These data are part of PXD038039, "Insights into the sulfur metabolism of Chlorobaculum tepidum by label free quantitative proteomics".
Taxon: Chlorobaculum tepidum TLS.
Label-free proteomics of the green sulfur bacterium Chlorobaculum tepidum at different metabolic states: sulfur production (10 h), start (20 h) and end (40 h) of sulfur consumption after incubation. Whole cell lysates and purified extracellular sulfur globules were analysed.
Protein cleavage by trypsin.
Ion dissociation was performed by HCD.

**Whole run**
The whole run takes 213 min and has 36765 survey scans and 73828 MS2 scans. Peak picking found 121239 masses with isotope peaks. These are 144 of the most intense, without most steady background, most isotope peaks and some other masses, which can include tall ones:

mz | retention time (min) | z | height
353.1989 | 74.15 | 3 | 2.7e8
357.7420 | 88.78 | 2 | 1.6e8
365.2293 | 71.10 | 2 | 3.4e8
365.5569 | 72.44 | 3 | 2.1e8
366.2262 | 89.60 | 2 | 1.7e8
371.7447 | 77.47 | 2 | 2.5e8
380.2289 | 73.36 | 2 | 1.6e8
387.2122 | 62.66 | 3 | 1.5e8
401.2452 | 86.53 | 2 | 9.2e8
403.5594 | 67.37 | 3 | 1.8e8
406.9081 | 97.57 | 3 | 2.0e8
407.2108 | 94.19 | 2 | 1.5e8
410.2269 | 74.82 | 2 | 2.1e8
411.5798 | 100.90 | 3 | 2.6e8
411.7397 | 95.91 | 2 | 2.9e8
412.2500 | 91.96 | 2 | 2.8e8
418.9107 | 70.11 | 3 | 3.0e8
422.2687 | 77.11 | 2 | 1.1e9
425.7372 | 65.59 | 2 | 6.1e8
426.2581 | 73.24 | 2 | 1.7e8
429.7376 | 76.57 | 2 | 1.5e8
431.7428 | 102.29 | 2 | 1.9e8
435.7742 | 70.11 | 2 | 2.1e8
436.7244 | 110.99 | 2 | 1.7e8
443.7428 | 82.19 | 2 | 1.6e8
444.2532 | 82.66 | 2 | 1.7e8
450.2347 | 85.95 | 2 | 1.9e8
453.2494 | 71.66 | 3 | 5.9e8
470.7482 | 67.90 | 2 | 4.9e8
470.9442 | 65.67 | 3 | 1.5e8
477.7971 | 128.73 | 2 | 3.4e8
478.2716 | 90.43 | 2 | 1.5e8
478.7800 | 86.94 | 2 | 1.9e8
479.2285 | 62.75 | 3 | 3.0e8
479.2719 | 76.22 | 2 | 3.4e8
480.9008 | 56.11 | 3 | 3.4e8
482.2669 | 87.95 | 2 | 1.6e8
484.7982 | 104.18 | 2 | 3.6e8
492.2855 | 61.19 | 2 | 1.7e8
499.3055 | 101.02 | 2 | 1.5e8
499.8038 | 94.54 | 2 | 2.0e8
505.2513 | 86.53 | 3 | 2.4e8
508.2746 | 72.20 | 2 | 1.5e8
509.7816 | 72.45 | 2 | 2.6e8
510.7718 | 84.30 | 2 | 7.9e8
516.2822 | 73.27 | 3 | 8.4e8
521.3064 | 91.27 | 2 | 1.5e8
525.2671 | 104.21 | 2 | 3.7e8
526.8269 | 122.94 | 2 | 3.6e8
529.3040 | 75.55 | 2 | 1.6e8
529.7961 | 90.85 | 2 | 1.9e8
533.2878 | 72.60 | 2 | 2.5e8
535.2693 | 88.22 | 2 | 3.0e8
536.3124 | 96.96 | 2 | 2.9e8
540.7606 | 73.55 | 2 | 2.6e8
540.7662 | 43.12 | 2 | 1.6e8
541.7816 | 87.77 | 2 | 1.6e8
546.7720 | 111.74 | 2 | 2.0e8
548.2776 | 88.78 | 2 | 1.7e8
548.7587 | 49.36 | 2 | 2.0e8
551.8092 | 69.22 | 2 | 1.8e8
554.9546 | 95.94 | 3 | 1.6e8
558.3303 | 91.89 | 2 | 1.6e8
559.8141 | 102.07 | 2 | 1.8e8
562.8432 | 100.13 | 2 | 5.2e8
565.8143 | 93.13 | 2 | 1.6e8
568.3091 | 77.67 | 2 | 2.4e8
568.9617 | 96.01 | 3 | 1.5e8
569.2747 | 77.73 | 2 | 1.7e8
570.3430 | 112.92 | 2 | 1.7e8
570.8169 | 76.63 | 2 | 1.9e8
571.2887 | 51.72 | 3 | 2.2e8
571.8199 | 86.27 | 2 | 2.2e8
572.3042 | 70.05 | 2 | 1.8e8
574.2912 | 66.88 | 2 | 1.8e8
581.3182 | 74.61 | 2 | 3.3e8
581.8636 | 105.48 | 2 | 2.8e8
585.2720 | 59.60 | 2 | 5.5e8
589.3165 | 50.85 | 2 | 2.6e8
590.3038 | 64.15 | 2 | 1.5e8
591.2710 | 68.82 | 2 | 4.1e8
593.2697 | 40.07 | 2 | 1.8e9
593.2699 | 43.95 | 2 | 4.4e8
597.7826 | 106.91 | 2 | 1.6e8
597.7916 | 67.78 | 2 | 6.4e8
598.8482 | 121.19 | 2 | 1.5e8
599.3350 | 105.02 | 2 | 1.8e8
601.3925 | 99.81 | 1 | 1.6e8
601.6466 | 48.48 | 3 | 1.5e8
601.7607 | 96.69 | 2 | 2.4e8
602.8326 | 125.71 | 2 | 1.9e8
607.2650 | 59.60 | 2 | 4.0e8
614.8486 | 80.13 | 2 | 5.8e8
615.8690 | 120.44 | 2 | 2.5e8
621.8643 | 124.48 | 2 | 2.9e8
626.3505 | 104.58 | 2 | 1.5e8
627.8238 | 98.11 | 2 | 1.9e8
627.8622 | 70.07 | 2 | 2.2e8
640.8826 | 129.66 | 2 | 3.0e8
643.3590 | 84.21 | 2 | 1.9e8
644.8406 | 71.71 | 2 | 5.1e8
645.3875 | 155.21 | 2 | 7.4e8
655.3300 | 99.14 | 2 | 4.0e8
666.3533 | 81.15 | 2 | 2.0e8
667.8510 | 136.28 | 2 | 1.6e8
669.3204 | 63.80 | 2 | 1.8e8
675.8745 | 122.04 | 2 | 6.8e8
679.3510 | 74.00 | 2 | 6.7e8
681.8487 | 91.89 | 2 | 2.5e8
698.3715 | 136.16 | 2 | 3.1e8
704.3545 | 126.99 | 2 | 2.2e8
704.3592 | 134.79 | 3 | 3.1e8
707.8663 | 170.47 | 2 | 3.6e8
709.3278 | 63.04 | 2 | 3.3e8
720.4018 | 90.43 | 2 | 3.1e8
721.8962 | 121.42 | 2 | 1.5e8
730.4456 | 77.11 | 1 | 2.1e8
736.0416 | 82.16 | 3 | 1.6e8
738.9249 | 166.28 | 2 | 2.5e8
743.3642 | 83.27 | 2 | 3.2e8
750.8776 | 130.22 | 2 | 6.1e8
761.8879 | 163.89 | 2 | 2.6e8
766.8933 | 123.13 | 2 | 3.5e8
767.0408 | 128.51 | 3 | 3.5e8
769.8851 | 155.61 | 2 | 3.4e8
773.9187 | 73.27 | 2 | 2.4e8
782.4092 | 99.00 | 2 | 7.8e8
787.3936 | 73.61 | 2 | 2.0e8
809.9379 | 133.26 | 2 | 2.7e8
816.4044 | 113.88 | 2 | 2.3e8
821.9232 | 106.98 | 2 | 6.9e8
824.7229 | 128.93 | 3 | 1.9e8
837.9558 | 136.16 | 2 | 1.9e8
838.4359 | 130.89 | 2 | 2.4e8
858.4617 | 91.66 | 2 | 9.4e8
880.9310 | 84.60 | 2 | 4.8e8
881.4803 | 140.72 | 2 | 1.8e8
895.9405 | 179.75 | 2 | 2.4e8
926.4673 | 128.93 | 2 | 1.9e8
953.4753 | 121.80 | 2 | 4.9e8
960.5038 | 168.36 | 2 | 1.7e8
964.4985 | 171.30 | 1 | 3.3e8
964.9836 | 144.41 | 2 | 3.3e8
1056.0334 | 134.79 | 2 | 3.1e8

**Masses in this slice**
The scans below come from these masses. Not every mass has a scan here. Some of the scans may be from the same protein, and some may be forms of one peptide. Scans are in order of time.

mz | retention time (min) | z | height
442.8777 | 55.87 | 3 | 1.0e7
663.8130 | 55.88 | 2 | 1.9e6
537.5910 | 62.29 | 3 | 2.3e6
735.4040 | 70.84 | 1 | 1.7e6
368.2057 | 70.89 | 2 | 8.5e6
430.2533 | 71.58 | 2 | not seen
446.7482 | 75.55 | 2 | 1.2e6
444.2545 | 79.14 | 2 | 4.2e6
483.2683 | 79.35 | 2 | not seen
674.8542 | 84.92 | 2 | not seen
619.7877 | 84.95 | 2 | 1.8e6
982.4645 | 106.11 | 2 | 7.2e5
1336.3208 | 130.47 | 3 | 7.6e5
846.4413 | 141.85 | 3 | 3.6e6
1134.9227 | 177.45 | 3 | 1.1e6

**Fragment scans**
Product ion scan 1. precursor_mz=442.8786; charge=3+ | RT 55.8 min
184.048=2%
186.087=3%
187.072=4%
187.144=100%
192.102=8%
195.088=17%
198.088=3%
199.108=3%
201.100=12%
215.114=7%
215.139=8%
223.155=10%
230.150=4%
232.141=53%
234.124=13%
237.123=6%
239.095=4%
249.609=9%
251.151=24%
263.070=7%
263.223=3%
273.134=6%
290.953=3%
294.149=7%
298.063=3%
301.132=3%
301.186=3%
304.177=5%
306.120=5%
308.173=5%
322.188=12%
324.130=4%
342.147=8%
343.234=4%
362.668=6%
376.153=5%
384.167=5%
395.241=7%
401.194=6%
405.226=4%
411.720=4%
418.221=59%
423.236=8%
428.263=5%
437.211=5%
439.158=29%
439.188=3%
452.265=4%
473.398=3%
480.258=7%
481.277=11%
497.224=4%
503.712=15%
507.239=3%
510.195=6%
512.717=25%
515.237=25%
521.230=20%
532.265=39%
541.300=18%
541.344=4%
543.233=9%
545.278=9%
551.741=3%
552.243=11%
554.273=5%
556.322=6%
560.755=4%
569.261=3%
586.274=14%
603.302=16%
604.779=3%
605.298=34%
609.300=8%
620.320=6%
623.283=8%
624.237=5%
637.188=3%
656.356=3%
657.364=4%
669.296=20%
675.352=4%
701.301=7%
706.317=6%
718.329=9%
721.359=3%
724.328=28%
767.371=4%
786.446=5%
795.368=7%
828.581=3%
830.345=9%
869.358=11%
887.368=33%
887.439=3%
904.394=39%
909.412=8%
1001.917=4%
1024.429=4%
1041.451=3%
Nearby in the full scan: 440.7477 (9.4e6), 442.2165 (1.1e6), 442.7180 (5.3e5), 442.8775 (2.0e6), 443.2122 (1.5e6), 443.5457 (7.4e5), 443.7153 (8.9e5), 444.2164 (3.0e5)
Assignments:
y3: 418.22
y2: 232.14
y8: 904.39
y4: 532.27
y8-NH3: 887.37
internal-HGED: 439.16
b7: 724.33
y4-NH3: 515.24
y9-NH3 2+: 512.72
internal-IH: 251.15
y9 2+: 521.23
internal-HG: 195.09
y5: 603.30
y5-NH3: 586.27
y3-NH3 2+: 201.10
internal-AIH: 322.19
internal-IH-CO: 223.16
y7-NH3: 830.35
y6: 718.33
b4: 423.24
b9: 909.41
b6: 609.30
y6-NH3: 701.30
y2-NH3: 215.11
b8: 795.37
b5: 480.26
a4: 395.24
b7 2+: 362.67
y3-NH3: 401.19
internal-NW-CO: 273.13
b7-H2O: 706.32
internal-IHG: 308.17
internal-HGE-H2O: 306.12
internal-HGE: 324.13
internal-GE: 187.07
a8: 767.37
y9-NH3: 1024.43
a5: 452.27
b4-H2O: 405.23
internal-NW: 301.13
y10-NH3 2+: 569.26
internal-AN: 186.09
y9: 1041.45
y11-NH3 2+: 604.78
Hits:
1. TAIHGEDANWGR: 99%
From: Arginine biosynthesis bifunctional protein ArgJ (argJ, P59611)

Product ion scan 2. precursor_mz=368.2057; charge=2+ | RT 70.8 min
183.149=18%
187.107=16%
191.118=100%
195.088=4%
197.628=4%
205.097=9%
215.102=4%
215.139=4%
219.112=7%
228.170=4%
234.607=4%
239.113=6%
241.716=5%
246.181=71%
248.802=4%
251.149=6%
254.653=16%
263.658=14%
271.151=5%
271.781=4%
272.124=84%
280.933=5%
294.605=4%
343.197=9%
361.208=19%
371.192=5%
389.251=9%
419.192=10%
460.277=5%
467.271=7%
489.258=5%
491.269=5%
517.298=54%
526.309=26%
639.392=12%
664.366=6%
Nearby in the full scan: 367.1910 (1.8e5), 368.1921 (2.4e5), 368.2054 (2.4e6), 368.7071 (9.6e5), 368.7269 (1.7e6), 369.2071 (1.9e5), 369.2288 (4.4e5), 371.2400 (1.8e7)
Assignments:
a2: 191.12
internal-GVD: 272.12
y2: 246.18
y5: 517.30
y3: 361.21
internal-VD-CO: 187.11
internal-FGVD: 419.19
internal-FG: 205.10
y3-H2O: 343.20
b2: 219.11
y6: 664.37
y4: 460.28
internal-GVDV: 371.19
y2-H2O: 228.17
internal-VD: 215.10
Hits:
1. AFGVDVK: 99%
From: Arginine biosynthesis bifunctional protein ArgJ (argJ, P59611)

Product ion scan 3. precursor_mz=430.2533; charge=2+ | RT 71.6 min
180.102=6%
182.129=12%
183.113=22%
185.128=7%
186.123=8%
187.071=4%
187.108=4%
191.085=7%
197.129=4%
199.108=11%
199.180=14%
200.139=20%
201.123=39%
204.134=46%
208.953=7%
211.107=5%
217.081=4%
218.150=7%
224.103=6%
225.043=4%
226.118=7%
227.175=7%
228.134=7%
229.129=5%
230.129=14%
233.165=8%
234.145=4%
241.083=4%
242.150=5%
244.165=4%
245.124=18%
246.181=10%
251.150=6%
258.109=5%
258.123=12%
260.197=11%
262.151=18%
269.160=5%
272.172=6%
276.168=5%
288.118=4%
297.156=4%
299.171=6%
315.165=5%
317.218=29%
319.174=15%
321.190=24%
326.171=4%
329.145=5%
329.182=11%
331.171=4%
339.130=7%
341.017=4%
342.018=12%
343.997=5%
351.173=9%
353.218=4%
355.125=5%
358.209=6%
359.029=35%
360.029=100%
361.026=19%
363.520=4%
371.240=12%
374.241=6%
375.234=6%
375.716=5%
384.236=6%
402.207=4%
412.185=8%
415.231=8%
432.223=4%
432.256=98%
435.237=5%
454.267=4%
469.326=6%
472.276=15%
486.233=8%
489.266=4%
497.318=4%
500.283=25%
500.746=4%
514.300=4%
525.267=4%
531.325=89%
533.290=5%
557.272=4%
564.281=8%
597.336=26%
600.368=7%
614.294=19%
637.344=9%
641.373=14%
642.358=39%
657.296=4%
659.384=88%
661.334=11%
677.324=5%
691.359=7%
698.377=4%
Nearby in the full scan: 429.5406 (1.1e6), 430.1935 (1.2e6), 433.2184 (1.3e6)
Assignments:
y4: 432.26
y5: 531.33
y6: 659.38
y6-NH3: 642.36
b2: 201.12
y6-H2O 2+: 321.19
b2-H2O: 183.11
y2: 262.15
y2-NH3: 245.12
y6-H2O: 641.37
b3: 329.18
y4-NH3: 415.23
y3: 375.23
y3-NH3: 358.21
y5-NH3: 514.30
Hits:
1. SLQVGLSR: 99%
From: DUF3570 domain-containing protein (CT1073, Q8KDH7)

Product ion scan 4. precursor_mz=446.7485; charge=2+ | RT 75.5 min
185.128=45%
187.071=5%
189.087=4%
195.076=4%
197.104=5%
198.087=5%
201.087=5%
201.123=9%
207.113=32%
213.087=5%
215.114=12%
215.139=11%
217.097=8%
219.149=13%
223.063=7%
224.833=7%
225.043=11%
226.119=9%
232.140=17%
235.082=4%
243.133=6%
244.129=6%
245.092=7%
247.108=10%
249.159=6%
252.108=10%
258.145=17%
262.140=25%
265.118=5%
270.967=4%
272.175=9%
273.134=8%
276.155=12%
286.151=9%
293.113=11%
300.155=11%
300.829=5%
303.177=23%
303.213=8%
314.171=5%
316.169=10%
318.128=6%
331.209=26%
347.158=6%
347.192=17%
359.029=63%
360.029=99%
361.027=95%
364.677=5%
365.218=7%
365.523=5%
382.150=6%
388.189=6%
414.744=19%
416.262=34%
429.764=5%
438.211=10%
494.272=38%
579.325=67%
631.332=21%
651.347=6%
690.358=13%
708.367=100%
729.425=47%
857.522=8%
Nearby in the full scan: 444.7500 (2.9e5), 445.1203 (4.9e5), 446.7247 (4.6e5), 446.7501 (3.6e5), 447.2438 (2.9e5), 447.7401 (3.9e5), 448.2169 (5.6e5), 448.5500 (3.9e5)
Assignments:
y6: 708.37
y5: 579.33
b2: 185.13
y4: 416.26
y3: 303.18
y2: 232.14
y6-H2O: 690.36
y2-NH3: 215.11
y3-NH3: 286.15
b3: 314.17
Hits:
1. ALEYLAGR: 99%
From: Sodium:alanine symporter family protein (CT0822, Q8KE68)

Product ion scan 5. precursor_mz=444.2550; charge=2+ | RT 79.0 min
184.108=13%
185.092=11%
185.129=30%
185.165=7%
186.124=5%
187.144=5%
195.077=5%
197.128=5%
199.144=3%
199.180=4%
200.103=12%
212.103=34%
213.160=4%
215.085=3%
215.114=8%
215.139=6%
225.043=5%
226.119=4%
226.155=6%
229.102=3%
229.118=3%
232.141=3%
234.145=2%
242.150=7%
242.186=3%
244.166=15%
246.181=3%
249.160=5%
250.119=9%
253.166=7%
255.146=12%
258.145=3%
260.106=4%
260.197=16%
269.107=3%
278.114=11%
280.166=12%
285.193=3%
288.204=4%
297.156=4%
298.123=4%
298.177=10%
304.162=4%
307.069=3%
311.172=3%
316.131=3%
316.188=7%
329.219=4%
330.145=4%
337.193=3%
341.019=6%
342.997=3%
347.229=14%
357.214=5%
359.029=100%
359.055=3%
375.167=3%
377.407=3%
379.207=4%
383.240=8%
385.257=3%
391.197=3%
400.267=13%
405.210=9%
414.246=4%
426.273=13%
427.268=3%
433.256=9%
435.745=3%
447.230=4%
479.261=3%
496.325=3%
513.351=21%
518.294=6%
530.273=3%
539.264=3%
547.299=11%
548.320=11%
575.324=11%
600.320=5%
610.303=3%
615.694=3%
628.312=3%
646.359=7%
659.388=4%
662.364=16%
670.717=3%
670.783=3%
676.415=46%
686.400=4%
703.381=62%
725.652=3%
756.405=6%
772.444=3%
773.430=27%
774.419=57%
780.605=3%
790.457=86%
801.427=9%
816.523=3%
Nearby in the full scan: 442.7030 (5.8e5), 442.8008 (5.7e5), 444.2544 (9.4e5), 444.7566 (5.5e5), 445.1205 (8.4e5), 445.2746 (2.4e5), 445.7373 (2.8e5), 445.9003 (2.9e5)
Assignments:
y7: 703.38
y8: 774.42
b2: 185.13
y2: 260.20
y3: 347.23
y4-H2O: 426.27
internal-PSL-H2O: 280.17
internal-AGA: 200.10
y5: 575.32
internal-PSL: 298.18
y6: 646.36
b3: 242.15
y8-H2O: 756.41
a7: 600.32
y3-H2O: 329.22
internal-MPS-H2O: 298.12
internal-GAM: 260.11
y2-H2O: 242.19
internal-MPS: 316.13
p-NH3 2+: 435.75
b7: 628.31
b7-H2O: 610.30
Hits:
1. IAGAMPSLK: 99%
From: Arginine biosynthesis bifunctional protein ArgJ (argJ, P59611)

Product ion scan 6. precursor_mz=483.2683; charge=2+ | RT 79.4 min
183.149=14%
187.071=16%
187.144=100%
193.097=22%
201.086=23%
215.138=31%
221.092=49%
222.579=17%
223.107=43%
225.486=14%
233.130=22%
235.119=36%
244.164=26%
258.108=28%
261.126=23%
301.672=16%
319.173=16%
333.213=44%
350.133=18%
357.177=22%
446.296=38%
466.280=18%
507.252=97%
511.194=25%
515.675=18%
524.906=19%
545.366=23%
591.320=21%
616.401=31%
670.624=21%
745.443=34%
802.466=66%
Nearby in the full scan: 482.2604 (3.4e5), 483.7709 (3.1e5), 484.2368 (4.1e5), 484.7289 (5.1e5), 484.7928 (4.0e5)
Assignments:
y8: 802.47
b2: 221.09
y3: 333.21
y4: 446.30
y7: 745.44
y4-NH3 2+: 215.14
y6: 616.40
internal-GEA: 258.11
y5: 545.37
a2: 193.10
internal-GEAV: 357.18
b3: 350.13
Hits:
1. YGEAVLSVK: 99%
From: Sodium:alanine symporter family protein (CT0822, Q8KE68)

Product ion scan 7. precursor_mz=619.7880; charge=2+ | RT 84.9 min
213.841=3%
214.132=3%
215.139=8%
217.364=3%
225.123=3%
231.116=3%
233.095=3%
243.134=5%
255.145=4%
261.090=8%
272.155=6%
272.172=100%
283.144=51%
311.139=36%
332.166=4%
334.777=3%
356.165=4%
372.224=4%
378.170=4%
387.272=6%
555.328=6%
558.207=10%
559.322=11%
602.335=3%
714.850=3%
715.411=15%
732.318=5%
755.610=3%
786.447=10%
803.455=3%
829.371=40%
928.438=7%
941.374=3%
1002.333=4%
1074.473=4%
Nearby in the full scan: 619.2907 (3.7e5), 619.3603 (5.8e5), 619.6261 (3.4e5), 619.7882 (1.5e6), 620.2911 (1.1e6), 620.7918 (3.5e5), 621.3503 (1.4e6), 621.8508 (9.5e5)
Assignments:
y2: 272.17
a2: 283.14
y7: 829.37
b2: 311.14
internal-PTEDD: 558.21
y8: 928.44
y6: 732.32
y9-NH3: 1074.47
y2-NH3: 255.15
Hits:
1. FYVPTEDDPR: 90%
From: DUF3570 domain-containing protein (CT1073, Q8KDH7)
Looks chimeric with: LM[+15.9949]AHDENNEAGVGDLVR (3+), giving b3 332.17, y3 387.27, y5 559.32, y7 715.41, y8 786.45, b8 941.37

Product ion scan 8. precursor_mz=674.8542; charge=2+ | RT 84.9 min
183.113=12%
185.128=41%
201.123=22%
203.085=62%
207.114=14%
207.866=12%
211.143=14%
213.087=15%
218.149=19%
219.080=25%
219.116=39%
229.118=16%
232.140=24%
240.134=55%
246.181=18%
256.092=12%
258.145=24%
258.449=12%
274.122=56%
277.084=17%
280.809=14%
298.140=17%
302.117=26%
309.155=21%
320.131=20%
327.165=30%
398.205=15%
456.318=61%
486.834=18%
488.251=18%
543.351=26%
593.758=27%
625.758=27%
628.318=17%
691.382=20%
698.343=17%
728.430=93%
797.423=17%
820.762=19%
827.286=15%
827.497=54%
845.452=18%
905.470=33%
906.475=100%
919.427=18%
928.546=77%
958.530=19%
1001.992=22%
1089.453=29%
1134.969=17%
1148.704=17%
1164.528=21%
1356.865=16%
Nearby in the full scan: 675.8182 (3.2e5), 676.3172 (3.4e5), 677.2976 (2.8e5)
Assignments:
y7: 728.43
y9: 928.55
b2: 203.09
y4: 456.32
b3: 274.12
y8: 827.50
y5: 543.35
y2: 246.18
Hits:
1. MAAM[+15.9949]TVANSPLVK: 98%
From: Arginine biosynthesis bifunctional protein ArgJ (argJ, P59611)

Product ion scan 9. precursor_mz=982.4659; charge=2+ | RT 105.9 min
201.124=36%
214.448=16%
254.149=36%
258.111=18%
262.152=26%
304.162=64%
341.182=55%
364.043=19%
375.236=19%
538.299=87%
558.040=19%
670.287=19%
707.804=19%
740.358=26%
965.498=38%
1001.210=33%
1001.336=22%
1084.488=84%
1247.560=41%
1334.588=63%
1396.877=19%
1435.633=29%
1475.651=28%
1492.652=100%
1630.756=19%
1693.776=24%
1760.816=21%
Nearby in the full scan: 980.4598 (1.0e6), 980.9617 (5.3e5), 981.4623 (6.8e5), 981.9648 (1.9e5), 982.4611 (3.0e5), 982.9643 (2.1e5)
Assignments:
y13: 1492.65
y4: 538.30
y9: 1084.49
y11: 1334.59
b4-H2O: 341.18
y10: 1247.56
b3-H2O: 254.15
internal-LS: 201.12
y12: 1435.63
y2: 262.15
y6: 740.36
y3: 375.24
internal-QE: 258.11
Hits:
1. GTLSLGTSYSQESDYISR: 99%
From: DUF3570 domain-containing protein (CT1073, Q8KDH7)

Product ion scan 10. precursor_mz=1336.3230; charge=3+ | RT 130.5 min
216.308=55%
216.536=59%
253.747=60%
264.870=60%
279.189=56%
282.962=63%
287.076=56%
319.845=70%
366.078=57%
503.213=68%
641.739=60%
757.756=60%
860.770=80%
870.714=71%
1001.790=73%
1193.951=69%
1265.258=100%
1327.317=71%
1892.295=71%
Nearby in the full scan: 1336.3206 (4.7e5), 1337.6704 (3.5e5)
Assignments: -
Hits: no confident match

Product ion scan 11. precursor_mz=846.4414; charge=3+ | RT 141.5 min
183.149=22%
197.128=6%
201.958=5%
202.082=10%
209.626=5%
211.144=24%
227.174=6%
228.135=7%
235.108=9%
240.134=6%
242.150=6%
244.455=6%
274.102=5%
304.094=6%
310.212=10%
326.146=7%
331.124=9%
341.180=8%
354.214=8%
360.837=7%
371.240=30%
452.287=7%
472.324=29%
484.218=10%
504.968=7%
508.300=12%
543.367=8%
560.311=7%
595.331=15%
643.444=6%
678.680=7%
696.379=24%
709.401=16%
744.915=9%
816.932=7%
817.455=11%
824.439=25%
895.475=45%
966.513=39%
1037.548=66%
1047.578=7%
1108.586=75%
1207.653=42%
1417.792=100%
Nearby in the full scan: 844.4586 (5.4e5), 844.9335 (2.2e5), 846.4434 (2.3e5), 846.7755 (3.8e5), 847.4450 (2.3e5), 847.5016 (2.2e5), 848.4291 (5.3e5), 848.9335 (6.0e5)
Assignments:
y14: 1417.79
y11: 1108.59
y10: 1037.55
y8: 895.48
y12: 1207.65
y9: 966.51
y3: 371.24
y7: 824.44
y6: 696.38
internal-PI: 211.14
internal-PI-CO: 183.15
y14 2+: 709.40
y5: 595.33
y4: 508.30
internal-SN: 202.08
internal-PIV: 310.21
y15 2+: 744.92
internal-FS: 235.11
internal-SNE: 331.12
y3-NH3: 354.21
internal-PIVAA: 452.29
internal-TSH: 326.15
internal-GLG: 228.14
internal-PV: 197.13
internal-VAA: 242.15
internal-ESG: 274.10
Hits:
1. GLFSNESGLGSAPIVAAAAQTSHPVR: 99%
From: Sodium:alanine symporter family protein (CT0822, Q8KE68)

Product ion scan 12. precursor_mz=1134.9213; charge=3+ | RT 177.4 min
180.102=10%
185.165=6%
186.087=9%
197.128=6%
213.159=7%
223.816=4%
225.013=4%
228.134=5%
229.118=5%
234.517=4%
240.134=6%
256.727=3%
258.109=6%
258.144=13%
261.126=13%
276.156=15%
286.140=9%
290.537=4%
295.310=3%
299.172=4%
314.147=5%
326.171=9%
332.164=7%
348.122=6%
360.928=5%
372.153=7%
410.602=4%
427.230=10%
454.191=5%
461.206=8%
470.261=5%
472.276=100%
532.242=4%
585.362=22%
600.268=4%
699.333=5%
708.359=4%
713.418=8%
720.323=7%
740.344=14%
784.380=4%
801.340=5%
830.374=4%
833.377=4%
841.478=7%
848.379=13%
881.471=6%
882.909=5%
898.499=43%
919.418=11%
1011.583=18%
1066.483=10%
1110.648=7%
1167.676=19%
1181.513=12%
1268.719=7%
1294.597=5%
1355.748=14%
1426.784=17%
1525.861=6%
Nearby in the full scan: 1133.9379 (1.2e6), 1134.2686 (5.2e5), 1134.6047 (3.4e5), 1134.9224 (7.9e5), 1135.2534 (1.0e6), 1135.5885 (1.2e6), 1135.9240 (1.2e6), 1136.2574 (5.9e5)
Assignments:
y4: 472.28
y8: 898.50
y5: 585.36
y11: 1167.68
y9: 1011.58
y14: 1426.78
y2: 276.16
y13: 1355.75
b8: 848.38
y2-H2O: 258.14
b2: 261.13
b11: 1181.51
b9: 919.42
b10: 1066.48
internal-IGQQ: 427.23
internal-GEV: 286.14
internal-NA: 186.09
internal-PVE: 326.17
y6: 713.42
b4: 461.21
b7: 720.32
y10: 1110.65
internal-VL: 213.16
b3: 332.16
y12: 1268.72
internal-NAGE: 372.15
y7: 841.48
y15: 1525.86
y8-NH3: 881.47
internal-VL-CO: 185.17
internal-AGE: 258.11
internal-M[+15.9949]AE: 348.12
b2-CH4SO: 197.13
internal-GQQ: 314.15
b12: 1294.60
internal-LN: 228.13
internal-DL: 229.12
b8-CH4SO: 784.38
internal-LNA: 299.17
b8-H2O: 830.37
Hits:
1. LM[+15.9949]AESTAQAFDLNAGEVLVASTGVIGQQLPVEK: 99%
From: Arginine biosynthesis bifunctional protein ArgJ (argJ, P59611)

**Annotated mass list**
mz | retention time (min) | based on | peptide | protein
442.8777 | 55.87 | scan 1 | TAIHGEDANWGR | argJ
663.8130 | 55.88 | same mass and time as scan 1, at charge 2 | TAIHGEDANWGR | argJ
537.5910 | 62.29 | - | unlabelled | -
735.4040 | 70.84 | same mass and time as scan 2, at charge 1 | AFGVDVK | argJ
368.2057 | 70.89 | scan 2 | AFGVDVK | argJ
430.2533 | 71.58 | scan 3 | SLQVGLSR | DUF3570 domain-containing protein (Q8KDH7)
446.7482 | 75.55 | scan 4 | ALEYLAGR | Sodium:alanine symporter family protein (Q8KE68)
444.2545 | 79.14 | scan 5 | IAGAMPSLK | argJ
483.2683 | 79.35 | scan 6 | YGEAVLSVK | Sodium:alanine symporter family protein (Q8KE68)
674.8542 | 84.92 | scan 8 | MAAM[+15.9949]TVANSPLVK | argJ
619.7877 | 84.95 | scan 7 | FYVPTEDDPR | DUF3570 domain-containing protein (Q8KDH7)
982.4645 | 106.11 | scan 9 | GTLSLGTSYSQESDYISR | DUF3570 domain-containing protein (Q8KDH7)
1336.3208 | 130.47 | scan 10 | unlabelled | -
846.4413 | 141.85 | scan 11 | GLFSNESGLGSAPIVAAAAQTSHPVR | Sodium:alanine symporter family protein (Q8KE68)
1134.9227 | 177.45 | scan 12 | LM[+15.9949]AESTAQAFDLNAGEVLVASTGVIGQQLPVEK | argJ

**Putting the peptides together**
- Scans 1, 2, 5, 8 and 12: 5 peptides of Arginine biosynthesis bifunctional protein ArgJ (argJ, P59611). These scans cover residues 98-139, 163-169 and 298-322 of its 404 residues.
- Scans 3, 7 and 9: 3 peptides of DUF3570 domain-containing protein (CT1073, Q8KDH7). These scans cover residues 137-154, 313-322 and 391-398 of its 400 residues.
- Scans 4, 6 and 11: 3 peptides of Sodium:alanine symporter family protein (CT0822, Q8KE68). These scans cover residues 109-117, 269-294 and 371-378 of its 441 residues.